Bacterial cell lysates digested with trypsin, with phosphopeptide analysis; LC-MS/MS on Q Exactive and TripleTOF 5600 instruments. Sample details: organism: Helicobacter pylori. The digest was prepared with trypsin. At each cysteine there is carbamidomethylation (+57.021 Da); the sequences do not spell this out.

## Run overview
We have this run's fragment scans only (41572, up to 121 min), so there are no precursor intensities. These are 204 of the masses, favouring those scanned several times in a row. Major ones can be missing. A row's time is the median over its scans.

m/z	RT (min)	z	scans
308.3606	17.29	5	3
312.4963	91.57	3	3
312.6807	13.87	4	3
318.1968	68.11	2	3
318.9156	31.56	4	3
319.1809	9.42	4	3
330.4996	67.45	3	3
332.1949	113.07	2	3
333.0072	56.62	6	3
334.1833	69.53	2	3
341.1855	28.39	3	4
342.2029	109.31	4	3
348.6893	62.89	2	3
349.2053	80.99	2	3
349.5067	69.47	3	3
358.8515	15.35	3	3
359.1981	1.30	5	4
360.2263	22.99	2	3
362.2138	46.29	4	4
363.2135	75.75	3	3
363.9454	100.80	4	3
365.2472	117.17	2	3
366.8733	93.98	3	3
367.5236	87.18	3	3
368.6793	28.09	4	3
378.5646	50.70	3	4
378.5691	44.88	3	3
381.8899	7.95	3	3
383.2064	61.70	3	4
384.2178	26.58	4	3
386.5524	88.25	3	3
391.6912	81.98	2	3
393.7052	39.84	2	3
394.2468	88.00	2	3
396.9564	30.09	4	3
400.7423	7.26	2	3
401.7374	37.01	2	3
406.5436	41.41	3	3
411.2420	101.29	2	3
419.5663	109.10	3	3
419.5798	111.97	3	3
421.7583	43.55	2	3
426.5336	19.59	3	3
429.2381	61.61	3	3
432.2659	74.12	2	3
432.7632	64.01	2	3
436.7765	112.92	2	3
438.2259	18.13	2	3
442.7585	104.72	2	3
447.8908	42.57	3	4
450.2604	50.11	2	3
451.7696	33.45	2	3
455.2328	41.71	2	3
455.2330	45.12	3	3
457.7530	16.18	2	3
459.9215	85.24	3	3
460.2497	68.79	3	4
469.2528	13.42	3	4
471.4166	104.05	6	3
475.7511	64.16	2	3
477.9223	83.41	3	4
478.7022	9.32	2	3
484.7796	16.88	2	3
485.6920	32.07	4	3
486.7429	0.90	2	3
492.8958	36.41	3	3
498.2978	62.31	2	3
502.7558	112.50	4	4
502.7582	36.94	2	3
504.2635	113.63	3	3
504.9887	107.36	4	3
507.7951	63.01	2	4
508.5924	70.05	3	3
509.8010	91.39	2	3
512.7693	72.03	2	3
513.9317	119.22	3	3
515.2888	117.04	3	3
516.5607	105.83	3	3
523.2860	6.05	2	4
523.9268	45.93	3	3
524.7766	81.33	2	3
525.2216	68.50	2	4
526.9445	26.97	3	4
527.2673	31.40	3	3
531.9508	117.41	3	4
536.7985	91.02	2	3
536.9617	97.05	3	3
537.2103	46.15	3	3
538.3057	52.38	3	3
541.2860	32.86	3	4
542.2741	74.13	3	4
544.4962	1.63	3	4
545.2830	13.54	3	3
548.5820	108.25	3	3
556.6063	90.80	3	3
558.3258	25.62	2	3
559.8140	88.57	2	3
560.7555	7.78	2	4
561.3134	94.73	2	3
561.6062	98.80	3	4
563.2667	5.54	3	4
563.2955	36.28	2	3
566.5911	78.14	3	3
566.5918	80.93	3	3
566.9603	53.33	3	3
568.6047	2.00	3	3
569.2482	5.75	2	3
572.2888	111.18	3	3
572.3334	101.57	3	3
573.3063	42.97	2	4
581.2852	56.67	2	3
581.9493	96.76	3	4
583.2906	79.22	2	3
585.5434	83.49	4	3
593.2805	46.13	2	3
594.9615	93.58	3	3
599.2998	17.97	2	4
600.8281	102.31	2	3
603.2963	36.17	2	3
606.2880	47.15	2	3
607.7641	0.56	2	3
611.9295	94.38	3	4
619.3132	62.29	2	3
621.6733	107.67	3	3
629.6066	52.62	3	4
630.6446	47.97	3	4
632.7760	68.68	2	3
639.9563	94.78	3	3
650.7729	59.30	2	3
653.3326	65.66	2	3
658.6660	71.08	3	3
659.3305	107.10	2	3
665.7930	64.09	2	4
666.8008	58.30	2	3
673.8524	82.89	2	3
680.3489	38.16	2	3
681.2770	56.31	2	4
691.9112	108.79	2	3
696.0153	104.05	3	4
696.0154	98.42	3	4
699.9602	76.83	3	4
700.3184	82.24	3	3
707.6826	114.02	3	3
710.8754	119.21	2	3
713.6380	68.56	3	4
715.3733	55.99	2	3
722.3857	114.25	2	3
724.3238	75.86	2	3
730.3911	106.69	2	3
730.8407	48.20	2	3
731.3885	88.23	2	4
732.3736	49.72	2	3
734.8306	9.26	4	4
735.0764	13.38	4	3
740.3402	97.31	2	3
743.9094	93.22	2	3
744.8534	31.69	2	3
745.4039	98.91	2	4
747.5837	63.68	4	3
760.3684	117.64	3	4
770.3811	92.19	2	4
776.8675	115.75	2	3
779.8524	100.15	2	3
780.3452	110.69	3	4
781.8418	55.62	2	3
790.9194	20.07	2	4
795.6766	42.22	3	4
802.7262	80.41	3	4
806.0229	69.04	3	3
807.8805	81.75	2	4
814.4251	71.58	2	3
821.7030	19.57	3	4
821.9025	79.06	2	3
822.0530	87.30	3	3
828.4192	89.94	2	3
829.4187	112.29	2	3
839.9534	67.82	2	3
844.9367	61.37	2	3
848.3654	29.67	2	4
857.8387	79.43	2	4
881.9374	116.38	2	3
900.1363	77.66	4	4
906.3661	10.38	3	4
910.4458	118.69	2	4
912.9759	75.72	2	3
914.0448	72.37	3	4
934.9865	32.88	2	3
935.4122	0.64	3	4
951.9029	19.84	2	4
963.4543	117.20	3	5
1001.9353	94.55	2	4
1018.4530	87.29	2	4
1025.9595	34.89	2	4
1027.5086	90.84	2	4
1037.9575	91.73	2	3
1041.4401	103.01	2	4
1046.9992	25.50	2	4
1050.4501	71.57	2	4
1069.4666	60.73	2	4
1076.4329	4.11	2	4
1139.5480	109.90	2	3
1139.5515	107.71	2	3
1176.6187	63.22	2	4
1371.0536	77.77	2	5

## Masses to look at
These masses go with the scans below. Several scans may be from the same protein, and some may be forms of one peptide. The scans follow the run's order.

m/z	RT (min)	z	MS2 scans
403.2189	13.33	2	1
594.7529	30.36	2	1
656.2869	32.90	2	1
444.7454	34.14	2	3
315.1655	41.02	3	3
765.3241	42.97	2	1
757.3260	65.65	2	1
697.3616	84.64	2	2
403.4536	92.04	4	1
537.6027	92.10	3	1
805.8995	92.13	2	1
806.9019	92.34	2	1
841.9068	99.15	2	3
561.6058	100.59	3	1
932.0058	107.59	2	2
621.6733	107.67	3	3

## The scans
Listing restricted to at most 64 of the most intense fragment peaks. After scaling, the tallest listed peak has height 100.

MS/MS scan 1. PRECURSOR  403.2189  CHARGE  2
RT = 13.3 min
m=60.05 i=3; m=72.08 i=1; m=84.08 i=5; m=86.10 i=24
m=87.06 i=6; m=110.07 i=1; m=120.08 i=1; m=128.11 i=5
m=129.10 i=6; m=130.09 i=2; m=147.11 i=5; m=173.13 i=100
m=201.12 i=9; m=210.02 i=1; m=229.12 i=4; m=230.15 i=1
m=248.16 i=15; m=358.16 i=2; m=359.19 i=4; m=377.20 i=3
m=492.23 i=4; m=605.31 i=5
Ion assignments:
60.05  a1
84.08  immonium K-17
86.10  immonium L/I
129.10  y1-18
130.09  y1-17
147.11  y1
173.13  a2
201.12  b2
229.12  int LD
230.15  y2-18
248.16  y2
358.16  int LDE
359.19  y3-18
377.20  y3
492.23  y4
605.31  y5
Best candidate: SILDETK
Probability: 99%

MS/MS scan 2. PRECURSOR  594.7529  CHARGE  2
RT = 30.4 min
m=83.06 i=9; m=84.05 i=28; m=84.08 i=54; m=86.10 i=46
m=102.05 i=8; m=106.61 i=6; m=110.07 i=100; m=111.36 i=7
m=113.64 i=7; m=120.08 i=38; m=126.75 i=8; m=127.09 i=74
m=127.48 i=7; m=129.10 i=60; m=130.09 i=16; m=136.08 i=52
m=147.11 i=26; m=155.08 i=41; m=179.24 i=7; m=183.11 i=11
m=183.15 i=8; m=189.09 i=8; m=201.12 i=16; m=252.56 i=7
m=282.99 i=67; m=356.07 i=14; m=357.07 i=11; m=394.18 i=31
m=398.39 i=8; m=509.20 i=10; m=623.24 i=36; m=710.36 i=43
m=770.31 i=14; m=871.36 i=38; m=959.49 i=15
Ion assignments:
84.08  immonium K-17
120.08  immonium F
127.09  a2
129.10  y1-18
130.09  y1-17
136.08  immonium Y
147.11  y1
155.08  b2
394.18  y3
509.20  y4
623.24  y5
770.31  y6
871.36  y7
Best candidate: GPYTFNN[+0.9840]CSK
Probability: 90%
Lower-ranked matches: GPYTFN[+0.9840]NCSK (confidence 5%)
Positional isomers that this scan does not fully resolve.

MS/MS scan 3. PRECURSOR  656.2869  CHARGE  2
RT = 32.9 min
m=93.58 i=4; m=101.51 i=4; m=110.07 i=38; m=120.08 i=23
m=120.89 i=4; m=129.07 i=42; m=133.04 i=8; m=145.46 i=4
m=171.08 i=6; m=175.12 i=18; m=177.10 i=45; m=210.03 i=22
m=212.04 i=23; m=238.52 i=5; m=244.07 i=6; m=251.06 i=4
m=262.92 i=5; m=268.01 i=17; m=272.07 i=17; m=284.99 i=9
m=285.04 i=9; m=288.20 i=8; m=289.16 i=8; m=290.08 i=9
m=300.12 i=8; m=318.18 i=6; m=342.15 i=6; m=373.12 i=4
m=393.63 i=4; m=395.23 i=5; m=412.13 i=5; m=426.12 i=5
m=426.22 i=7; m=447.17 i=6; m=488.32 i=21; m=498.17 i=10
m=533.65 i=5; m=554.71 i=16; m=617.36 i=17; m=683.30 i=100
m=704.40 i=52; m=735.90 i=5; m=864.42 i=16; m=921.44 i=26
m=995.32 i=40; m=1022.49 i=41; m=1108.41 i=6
Ion assignments:
133.04  immonium C(cam)
175.12  y1
272.07  b2-18
288.20  y2
290.08  b2
373.12  b3-18
488.32  y4
617.36  y5
704.40  y6
864.42  y7
921.44  y8
1022.49  y9
Best candidate: ECTGCSESLLR
Probability: 99%

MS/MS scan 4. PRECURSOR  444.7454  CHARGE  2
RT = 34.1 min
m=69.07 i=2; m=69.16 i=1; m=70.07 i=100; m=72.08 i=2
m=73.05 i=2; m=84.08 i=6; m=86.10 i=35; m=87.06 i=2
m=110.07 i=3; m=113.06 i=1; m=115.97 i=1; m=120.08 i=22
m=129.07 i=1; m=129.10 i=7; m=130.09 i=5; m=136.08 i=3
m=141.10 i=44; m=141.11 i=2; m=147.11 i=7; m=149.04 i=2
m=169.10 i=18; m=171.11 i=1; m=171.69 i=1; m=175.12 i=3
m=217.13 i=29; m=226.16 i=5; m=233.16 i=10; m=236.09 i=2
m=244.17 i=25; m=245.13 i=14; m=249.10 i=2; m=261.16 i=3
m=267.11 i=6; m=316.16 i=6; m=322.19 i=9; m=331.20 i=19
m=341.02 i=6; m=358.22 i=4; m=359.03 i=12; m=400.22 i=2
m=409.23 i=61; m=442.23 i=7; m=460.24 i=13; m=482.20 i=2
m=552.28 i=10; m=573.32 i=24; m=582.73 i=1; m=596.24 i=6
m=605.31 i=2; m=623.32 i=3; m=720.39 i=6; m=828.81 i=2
Ion assignments:
70.07  immonium P
84.08  immonium K-17
86.10  immonium L/I
120.08  immonium F
129.10  y1-18
130.09  y1-17
141.10  a2
147.11  y1
169.10  b2
217.13  int PF-28
226.16  y2-18
233.16  int FI-28
244.17  y2
245.13  int PF
261.16  int FI
316.16  b3
331.20  y3
400.22  y7-18^2
409.23  y7^2
442.23  y4-18
460.24  y4
573.32  y5
720.39  y6
Best candidate: APFIESPK
Probability: 99%

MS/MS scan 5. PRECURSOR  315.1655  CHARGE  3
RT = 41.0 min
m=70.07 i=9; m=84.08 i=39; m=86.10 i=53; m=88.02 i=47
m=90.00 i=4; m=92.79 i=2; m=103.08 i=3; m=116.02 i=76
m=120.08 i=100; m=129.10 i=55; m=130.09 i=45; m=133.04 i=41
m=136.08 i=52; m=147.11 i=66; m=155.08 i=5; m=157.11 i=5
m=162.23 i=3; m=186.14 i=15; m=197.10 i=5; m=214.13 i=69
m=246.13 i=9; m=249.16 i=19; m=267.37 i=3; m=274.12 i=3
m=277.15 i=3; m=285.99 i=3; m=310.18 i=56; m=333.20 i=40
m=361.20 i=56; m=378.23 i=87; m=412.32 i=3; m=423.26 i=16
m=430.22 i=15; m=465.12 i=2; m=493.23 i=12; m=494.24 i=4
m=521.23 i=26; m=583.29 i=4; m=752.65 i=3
Ion assignments:
84.08  immonium K-17
86.10  immonium L/I
120.08  immonium F
129.10  y1-18
130.09  y1-17
133.04  immonium C(cam)
136.08  immonium Y
147.11  y1
186.14  a2
197.10  b2-17
214.13  b2
246.13  int CL-28
274.12  int CL
310.18  y2
333.20  a3
361.20  b3
423.26  y3
493.23  a4
521.23  b4
583.29  y4
Best candidate: RGFCLYK
Probability: 99%

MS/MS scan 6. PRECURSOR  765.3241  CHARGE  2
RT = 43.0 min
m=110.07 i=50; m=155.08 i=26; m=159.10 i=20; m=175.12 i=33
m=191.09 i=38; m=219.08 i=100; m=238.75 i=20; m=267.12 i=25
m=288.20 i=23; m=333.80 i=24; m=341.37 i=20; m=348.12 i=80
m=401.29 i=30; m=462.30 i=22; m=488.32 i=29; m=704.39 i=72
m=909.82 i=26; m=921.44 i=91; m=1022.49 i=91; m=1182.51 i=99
Relative to scan 3, the neutral mass is about 218.07 Da heavier. The peaks in common include that scan's y1, y2, y4, y6, y8 and y9.
Ion assignments:
155.08  b2-64
175.12  y1
191.09  a2
219.08  b2
288.20  y2
348.12  b3
401.29  y3
488.32  y4
704.39  y6
921.44  y8
1022.49  y9
1182.51  y10
Best candidate: M[+15.9949]AECTGCSESLLR
Probability: 99%

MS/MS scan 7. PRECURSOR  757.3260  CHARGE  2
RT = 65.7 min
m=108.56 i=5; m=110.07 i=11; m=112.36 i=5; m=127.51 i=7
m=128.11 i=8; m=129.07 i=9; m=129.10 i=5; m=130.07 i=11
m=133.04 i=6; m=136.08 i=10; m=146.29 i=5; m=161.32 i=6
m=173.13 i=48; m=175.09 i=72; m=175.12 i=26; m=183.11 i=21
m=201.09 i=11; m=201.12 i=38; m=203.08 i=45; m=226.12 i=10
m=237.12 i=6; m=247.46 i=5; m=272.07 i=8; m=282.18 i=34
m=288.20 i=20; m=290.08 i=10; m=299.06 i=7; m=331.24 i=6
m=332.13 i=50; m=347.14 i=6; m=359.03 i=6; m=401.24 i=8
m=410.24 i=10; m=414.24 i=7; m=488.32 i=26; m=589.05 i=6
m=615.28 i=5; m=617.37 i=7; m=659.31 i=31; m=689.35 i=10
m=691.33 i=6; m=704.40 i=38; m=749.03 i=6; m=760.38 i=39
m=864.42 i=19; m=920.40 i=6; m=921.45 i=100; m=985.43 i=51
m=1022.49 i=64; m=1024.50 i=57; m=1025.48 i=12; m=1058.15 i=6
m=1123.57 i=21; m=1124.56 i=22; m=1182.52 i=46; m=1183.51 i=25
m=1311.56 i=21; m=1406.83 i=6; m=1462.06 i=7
Against scan 6, this peptide measures about 16.00 Da lighter. The peaks in common include scan 6's y1, y2, y4, y6, y8, y9 and y10. Moved by the same mass: scan 6's b2 to 203.08, b3 to 332.13.
Ion assignments:
133.04  immonium C(cam)
173.13  int SL-28
175.09  a2
175.12  y1
183.11  int SL-18
201.09  int AE
201.12  int SL
203.08  b2
272.07  int EC-18
288.20  y2
290.08  int EC
332.13  b3
488.32  y4
617.37  y5
704.40  y6
864.42  y7
921.45  y8
1022.49  y9
1182.52  y10
1311.56  y11
Best candidate: MAECTGCSESLLR
Probability: 99%

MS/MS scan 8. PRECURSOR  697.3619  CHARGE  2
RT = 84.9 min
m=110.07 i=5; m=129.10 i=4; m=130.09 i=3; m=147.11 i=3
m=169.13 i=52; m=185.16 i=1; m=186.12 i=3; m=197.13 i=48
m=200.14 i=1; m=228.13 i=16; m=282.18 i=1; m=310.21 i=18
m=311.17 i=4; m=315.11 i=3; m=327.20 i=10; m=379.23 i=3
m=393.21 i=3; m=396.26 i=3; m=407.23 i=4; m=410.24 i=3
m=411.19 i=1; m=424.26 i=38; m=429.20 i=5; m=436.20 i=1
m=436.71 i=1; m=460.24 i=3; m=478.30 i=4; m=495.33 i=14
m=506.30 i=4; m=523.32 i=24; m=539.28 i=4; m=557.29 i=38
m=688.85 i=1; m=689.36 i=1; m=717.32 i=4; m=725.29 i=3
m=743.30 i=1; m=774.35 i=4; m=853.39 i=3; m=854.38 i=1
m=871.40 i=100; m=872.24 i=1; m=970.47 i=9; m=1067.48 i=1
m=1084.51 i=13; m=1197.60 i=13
Ion assignments:
129.10  y1-18
130.09  y1-17
147.11  y1
169.13  a2
197.13  b2
200.14  int IN-28
228.13  int IN
310.21  b3
311.17  int NVP
315.11  int PGC
327.20  int VIN
396.26  a4
407.23  b4-17
411.19  int PPSE
424.26  b4
436.20  y8^2
436.71  y8^2+i
460.24  y4
495.33  a5
506.30  b5-17
523.32  b5
539.28  y5-18
557.29  y5
688.85  parent-17^2
717.32  y6
774.35  y7
853.39  y8-18
854.38  y8-17
871.40  y8
970.47  y9
1067.48  y10-17
1084.51  y10
1197.60  y11
Best candidate: PVINVPGCPPSEK
Probability: 99%

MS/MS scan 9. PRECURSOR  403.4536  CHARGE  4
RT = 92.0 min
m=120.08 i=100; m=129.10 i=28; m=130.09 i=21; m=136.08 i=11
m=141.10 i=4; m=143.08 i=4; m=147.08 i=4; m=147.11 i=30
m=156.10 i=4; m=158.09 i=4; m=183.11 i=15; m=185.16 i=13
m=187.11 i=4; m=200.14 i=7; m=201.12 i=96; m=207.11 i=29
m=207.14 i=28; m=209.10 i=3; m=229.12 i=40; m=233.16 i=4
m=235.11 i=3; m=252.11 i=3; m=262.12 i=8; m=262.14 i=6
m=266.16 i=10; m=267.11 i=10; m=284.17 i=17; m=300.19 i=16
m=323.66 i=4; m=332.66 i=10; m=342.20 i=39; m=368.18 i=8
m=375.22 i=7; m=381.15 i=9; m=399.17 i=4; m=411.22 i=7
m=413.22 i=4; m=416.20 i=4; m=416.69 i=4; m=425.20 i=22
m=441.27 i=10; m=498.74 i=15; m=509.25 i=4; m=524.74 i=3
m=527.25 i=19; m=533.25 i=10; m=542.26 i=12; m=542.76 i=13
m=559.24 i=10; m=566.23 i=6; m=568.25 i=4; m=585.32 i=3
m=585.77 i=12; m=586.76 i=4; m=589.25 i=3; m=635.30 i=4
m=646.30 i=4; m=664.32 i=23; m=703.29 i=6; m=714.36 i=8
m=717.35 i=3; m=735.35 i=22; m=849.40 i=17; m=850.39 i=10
Ion assignments:
120.08  immonium F
129.10  y1-18
130.09  y1-17
147.11  y1
187.11  int VS
201.12  a2
207.11  y3^2
209.10  int AH
229.12  b2
235.11  int SF
252.11  int HN
262.12  int FN
266.16  y2-18
284.17  y2
300.19  int IVS
323.66  y5-18^2
332.66  y5^2
342.20  b3
368.18  y6^2
381.15  int HNE
413.22  y3
416.20  y7-18^2
416.69  y7-17^2
425.20  y7^2
441.27  b4
498.74  y8^2
509.25  y4-18
527.25  y4
533.25  y9-18^2
542.26  y9^2
542.76  y9^2+i
585.77  y10^2
635.30  y11^2
646.30  y5-18
664.32  y5
717.35  y6-18
735.35  y6
849.40  y7
Best candidate: LDIVSSFNAHNEHK
Probability: 99%

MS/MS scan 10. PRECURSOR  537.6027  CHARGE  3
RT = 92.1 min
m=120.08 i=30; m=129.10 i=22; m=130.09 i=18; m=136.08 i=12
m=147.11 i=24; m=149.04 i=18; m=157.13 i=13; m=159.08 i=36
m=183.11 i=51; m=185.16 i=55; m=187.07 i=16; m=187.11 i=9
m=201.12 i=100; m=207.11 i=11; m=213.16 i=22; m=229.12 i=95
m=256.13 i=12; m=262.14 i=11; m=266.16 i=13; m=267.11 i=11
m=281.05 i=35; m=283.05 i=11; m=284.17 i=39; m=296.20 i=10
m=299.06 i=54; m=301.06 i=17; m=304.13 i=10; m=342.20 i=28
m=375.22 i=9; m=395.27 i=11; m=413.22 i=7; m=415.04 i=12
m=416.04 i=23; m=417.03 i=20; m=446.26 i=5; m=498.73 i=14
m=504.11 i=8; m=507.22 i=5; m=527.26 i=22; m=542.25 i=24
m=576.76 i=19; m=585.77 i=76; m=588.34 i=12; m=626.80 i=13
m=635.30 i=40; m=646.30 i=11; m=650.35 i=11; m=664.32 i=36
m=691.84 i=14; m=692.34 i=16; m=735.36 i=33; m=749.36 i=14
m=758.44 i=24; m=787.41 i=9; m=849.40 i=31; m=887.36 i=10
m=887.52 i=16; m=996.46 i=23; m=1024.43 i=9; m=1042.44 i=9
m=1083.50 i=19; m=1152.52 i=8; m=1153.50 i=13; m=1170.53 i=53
Same neutral mass as scan 9, at another charge and at about the same time. Recurring here: scan 9's y4, y5, y6, y7, y8^2, y9^2, y10^2 and y11^2.
Ion assignments:
120.08  immonium F
129.10  y1-18
130.09  y1-17
147.11  y1
185.16  int IV-28
187.11  int VS
201.12  a2
207.11  y3^2
213.16  int IV
229.12  b2
266.16  y2-18
284.17  y2
342.20  b3
413.22  y3
498.73  y8^2
527.26  y4
542.25  y9^2
576.76  y10-18^2
585.77  y10^2
635.30  y11^2
646.30  y5-18
664.32  y5
691.84  y12^2
692.34  y12^2+i
735.36  y6
749.36  y13^2
849.40  y7
996.46  y8
1083.50  y9
1152.52  y10-18
1153.50  y10-17
1170.53  y10
Best candidate: LDIVSSFNAHNEHK
Probability: 99%

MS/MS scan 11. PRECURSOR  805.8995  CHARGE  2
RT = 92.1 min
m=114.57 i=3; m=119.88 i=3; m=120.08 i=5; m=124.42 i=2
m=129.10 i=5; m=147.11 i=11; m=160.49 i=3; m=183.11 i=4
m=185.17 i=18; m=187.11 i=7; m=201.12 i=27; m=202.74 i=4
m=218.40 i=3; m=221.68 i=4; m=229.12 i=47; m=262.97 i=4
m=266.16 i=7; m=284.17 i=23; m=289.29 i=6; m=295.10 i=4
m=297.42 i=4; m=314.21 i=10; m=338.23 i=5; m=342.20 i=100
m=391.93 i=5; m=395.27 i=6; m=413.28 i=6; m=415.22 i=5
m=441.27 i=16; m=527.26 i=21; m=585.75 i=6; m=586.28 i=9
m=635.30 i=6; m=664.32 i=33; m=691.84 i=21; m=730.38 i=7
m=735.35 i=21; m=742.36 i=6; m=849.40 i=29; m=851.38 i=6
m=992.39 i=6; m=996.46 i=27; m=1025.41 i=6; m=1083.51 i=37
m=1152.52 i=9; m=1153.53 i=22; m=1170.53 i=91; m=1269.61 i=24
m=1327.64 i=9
Same neutral mass as scan 9, in a different charge state and at about the same time. Recurring here: that scan's b4, y1, y2, y4, y5, y6, y7 and y11^2.
Ion assignments:
120.08  immonium F
129.10  y1-18
147.11  y1
187.11  int VS
201.12  a2
229.12  b2
266.16  y2-18
284.17  y2
314.21  a3
342.20  b3
413.28  a4
415.22  int DIVS
441.27  b4
527.26  y4
635.30  y11^2
664.32  y5
691.84  y12^2
735.35  y6
849.40  y7
996.46  y8
1083.51  y9
1152.52  y10-18
1170.53  y10
1269.61  y11
1327.64  b12
Best candidate: LDIVSSFNAHNEHK
Probability: 99%

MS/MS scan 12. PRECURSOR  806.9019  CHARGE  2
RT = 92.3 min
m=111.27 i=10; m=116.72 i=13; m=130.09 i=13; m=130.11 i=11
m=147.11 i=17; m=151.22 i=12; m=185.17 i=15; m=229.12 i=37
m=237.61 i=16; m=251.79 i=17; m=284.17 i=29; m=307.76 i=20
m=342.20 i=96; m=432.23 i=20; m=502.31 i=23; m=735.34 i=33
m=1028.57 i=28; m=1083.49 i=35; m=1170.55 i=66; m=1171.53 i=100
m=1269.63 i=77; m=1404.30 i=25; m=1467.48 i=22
Ion assignments:
130.09  y1-17
147.11  y1
229.12  b2
284.17  y2
342.20  b3
735.34  y6
1083.49  y9
Best candidate: LDIVSSFNAHNEHK selected as M+2
Probability: 99%

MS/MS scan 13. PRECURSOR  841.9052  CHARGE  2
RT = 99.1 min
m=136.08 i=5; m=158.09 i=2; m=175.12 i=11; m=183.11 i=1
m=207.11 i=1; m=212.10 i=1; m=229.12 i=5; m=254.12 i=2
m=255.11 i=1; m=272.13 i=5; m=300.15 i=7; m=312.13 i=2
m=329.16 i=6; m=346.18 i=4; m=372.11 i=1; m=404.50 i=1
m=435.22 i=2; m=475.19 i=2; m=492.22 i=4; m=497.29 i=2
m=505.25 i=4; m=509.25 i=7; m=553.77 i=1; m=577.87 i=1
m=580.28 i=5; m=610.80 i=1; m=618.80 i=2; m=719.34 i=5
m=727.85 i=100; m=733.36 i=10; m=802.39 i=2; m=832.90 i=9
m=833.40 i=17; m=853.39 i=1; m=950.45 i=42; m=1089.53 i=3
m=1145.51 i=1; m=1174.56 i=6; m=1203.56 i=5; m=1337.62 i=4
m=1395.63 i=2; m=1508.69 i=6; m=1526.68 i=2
Ion assignments:
136.08  immonium Y
158.09  y1-17
175.12  y1
229.12  b2
272.13  y2-17
300.15  b3
329.16  y3-17
346.18  y3
492.22  y4-17
505.25  int AYNR
509.25  y4
553.77  y9^2
580.28  y5
610.80  y10^2
719.34  y12-17^2
727.85  y12^2
733.36  b6
832.90  parent-18^2
833.40  parent-17^2
853.39  y7
950.45  y8
1089.53  y9-17
1174.56  b10
1203.56  y10-17
1337.62  b11
1508.69  b13
Best candidate: LDAYNRPSWAYGNR
Probability: 99%

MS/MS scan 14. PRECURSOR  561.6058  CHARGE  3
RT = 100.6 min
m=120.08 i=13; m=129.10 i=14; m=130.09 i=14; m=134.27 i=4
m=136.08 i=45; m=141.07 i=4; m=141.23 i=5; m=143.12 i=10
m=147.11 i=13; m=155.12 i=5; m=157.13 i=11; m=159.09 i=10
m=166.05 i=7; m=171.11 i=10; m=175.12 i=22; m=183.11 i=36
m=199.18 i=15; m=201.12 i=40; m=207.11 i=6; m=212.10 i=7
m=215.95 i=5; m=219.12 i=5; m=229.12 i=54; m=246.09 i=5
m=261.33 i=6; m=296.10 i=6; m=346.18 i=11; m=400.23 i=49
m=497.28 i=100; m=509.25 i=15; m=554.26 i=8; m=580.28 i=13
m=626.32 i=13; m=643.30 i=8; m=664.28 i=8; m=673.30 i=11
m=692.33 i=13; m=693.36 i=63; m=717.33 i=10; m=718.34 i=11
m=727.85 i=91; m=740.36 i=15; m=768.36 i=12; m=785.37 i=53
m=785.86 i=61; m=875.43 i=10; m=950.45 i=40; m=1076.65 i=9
Same neutral mass as scan 13, at another charge. Shared peaks include scan 13's b2, y1, y3, y4, y5, y8 and y12^2.
Ion assignments:
136.08  immonium Y
159.09  immonium W
175.12  y1
201.12  a2
229.12  b2
346.18  y3
509.25  y4
580.28  y5
692.33  y11^2
727.85  y12^2
785.37  y13^2
785.86  y13^2+i
950.45  y8
Best candidate: LDAYNRPSWAYGNR
Probability: 99%

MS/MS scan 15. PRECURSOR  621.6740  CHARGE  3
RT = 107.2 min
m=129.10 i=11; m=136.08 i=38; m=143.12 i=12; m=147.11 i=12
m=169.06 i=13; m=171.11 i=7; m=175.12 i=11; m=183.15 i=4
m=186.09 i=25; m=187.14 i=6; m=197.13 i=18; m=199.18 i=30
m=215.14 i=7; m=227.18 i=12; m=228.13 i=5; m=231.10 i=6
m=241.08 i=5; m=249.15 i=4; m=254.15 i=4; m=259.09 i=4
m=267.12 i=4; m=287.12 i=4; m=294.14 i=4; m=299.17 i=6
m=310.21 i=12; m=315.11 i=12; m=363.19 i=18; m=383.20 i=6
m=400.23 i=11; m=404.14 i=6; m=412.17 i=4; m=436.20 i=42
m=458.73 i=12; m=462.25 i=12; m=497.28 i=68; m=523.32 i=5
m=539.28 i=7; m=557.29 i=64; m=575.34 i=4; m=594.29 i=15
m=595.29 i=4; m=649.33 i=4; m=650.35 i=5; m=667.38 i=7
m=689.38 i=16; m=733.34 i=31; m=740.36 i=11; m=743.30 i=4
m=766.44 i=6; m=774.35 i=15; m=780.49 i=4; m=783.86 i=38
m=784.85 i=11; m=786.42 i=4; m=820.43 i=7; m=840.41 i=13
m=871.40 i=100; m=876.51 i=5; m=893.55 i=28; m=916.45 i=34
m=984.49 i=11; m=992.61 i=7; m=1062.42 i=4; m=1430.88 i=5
Relative to scan 8, this peptide measures about 469.29 Da heavier. The peaks in common include scan 8's y1, y5, y7, y8 and y8^2. Shifted by that mass: that scan's b4 to 893.55 (b8 here), b5 to 992.61 (b9 here).
Ion assignments:
129.10  y1-18
147.11  y1
199.18  a2
227.18  b2
254.15  int VPG
310.21  int PVI
315.11  int PGC
363.19  y3
412.17  int PGCP
436.20  y8^2
523.32  int PVINV
539.28  y5-18
557.29  y5
774.35  y7
871.40  y8
876.51  b8-17
893.55  b8
992.61  b9
Best candidate: IIDKPVINVPGCPPSEK
Probability: 90%

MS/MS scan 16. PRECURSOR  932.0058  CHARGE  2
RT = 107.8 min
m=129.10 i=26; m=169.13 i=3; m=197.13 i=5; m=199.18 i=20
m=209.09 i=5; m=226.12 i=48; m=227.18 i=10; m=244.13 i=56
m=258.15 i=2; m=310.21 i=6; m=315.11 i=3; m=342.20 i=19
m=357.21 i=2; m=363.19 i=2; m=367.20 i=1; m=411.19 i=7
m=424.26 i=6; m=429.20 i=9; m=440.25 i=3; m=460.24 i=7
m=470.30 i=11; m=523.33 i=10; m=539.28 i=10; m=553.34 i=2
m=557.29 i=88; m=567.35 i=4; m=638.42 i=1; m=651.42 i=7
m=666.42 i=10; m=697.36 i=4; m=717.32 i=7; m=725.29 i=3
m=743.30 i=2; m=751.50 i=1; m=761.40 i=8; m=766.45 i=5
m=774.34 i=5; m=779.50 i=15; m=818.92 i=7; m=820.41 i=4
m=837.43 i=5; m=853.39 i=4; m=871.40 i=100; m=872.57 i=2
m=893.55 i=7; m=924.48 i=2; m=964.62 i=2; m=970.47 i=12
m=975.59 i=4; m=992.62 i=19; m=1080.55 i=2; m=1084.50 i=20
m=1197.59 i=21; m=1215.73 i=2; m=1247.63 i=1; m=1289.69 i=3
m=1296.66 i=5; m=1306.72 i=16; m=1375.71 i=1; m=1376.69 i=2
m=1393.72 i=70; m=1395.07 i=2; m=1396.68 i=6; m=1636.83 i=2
Same neutral mass as scan 15, at another charge. Shared peaks include that scan's b2, b8, b9, y3, y5, y7 and y8.
Ion assignments:
129.10  y1-18
169.13  int PV-28
197.13  int PV
199.18  a2
227.18  b2
244.13  int DK
258.15  y2-18
310.21  int PVI
315.11  int PGC
342.20  b3
357.21  int IDK
363.19  y3
411.19  int PPSE
424.26  int PVIN
440.25  int DKPV
460.24  y4
470.30  b4
523.33  int PVINV
539.28  y5-18
557.29  y5
567.35  b5
638.42  a6
666.42  b6
697.36  y13^2
717.32  y6
761.40  y14^2
774.34  y7
779.50  b7
818.92  y15^2
853.39  y8-18
871.40  y8
893.55  b8
964.62  a9
970.47  y9
975.59  b9-17
992.62  b9
1084.50  y10
1197.59  y11
1289.69  b12-17
1296.66  y12
1306.72  b12
1375.71  y13-18
1376.69  y13-17
1393.72  y13
1636.83  y15
Best candidate: IIDKPVINVPGCPPSEK
Probability: 99%

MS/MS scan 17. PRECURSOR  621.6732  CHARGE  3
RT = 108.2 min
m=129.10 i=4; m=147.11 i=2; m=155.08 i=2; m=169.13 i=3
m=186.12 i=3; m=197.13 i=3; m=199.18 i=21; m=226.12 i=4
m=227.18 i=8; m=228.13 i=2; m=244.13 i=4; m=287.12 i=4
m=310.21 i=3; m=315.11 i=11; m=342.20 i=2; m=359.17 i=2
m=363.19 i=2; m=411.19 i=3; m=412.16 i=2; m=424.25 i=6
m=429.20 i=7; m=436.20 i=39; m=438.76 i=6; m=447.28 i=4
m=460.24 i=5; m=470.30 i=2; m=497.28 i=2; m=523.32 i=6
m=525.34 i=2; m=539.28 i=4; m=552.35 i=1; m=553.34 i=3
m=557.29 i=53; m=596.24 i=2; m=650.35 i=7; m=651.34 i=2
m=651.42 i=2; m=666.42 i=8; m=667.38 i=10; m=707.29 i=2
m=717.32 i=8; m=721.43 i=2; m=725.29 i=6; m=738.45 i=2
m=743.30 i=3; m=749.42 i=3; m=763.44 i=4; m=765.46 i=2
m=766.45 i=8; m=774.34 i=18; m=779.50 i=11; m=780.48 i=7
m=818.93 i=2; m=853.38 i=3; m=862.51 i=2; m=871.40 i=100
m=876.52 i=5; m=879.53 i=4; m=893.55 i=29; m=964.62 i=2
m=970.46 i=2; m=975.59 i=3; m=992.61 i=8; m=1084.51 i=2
The same neutral mass as scan 16, at another charge and at about the same time. Shared peaks include that scan's y4, y5, y6, y7, y8, y9, y10 and y15^2.
Ion assignments:
129.10  y1-18
147.11  y1
155.08  int PG
169.13  int PV-28
197.13  int PV
199.18  a2
227.18  b2
228.13  int IN
244.13  int DK
310.21  int PVI
315.11  int PGC
342.20  b3
359.17  y6^2
363.19  y3
411.19  int PPSE
412.16  int PGCP
424.25  int PVIN
436.20  y8^2
438.76  b8-17^2
447.28  b8^2
460.24  y4
470.30  b4
523.32  int PVINV
539.28  y5-18
557.29  y5
596.24  int PGCPPS
666.42  b6
717.32  y6
774.34  y7
779.50  b7
818.93  y15^2
853.38  y8-18
871.40  y8
876.52  b8-17
893.55  b8
964.62  a9
970.46  y9
975.59  b9-17
992.61  b9
1084.51  y10
Best candidate: IIDKPVINVPGCPPSEK
Probability: 99%

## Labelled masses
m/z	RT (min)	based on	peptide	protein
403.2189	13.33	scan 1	SILDETK	Protein-export membrane protein SecG (A0A1A9H9M8)
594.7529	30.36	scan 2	GPYTFNN[+0.9840]CSK (site uncertain)	Quinone-reactive Ni/Fe-hydrogenase small chainprecursor (A0AAD1DBQ8)
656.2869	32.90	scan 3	ECTGCSESLLR	Quinone-reactive Ni/Fe-hydrogenase small chainprecursor (A0AAD1DBQ8)
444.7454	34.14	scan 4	APFIESPK	Protein-export membrane protein SecG (A0A1A9H9M8)
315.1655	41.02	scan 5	RGFCLYK	Quinone-reactive Ni/Fe-hydrogenase small chainprecursor (A0AAD1DBQ8)
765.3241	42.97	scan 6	M[+15.9949]AECTGCSESLLR	Quinone-reactive Ni/Fe-hydrogenase small chainprecursor (A0AAD1DBQ8)
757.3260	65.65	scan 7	MAECTGCSESLLR	Quinone-reactive Ni/Fe-hydrogenase small chainprecursor (A0AAD1DBQ8)
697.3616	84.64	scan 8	PVINVPGCPPSEK	Quinone-reactive Ni/Fe-hydrogenase small chainprecursor (A0AAD1DBQ8)
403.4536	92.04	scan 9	LDIVSSFNAHNEHK	Quinone-reactive Ni/Fe-hydrogenase small chainprecursor (A0AAD1DBQ8)
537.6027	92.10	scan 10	LDIVSSFNAHNEHK	Quinone-reactive Ni/Fe-hydrogenase small chainprecursor (A0AAD1DBQ8)
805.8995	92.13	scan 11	LDIVSSFNAHNEHK	Quinone-reactive Ni/Fe-hydrogenase small chainprecursor (A0AAD1DBQ8)
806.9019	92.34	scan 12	LDIVSSFNAHNEHK selected as M+2	Quinone-reactive Ni/Fe-hydrogenase small chainprecursor (A0AAD1DBQ8)
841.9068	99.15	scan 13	LDAYNRPSWAYGNR	Quinone-reactive Ni/Fe-hydrogenase small chainprecursor (A0AAD1DBQ8)
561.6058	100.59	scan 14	LDAYNRPSWAYGNR	Quinone-reactive Ni/Fe-hydrogenase small chainprecursor (A0AAD1DBQ8)
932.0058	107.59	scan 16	IIDKPVINVPGCPPSEK	Quinone-reactive Ni/Fe-hydrogenase small chainprecursor (A0AAD1DBQ8)
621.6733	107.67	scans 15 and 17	IIDKPVINVPGCPPSEK	Quinone-reactive Ni/Fe-hydrogenase small chainprecursor (A0AAD1DBQ8)

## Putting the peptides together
- Scans 1 and 4: 2 peptides of Protein-export membrane protein SecG (AA973_05685, A0A1A9H9M8). These scans cover residues 79-85 and 139-146 of its 199 residues.
- Scans 2, 3, 5, 6, 7, 8, 9, 10, 11, 12, 13, 14, 15, 16 and 17: 8 peptides of Quinone-reactive Ni/Fe-hydrogenase small chainprecursor (hydA_2, A0AAD1DBQ8). These scans cover residues 16-29, 83-95, 207-223, 241-254, 281-287 and 292-301 of its 384 residues.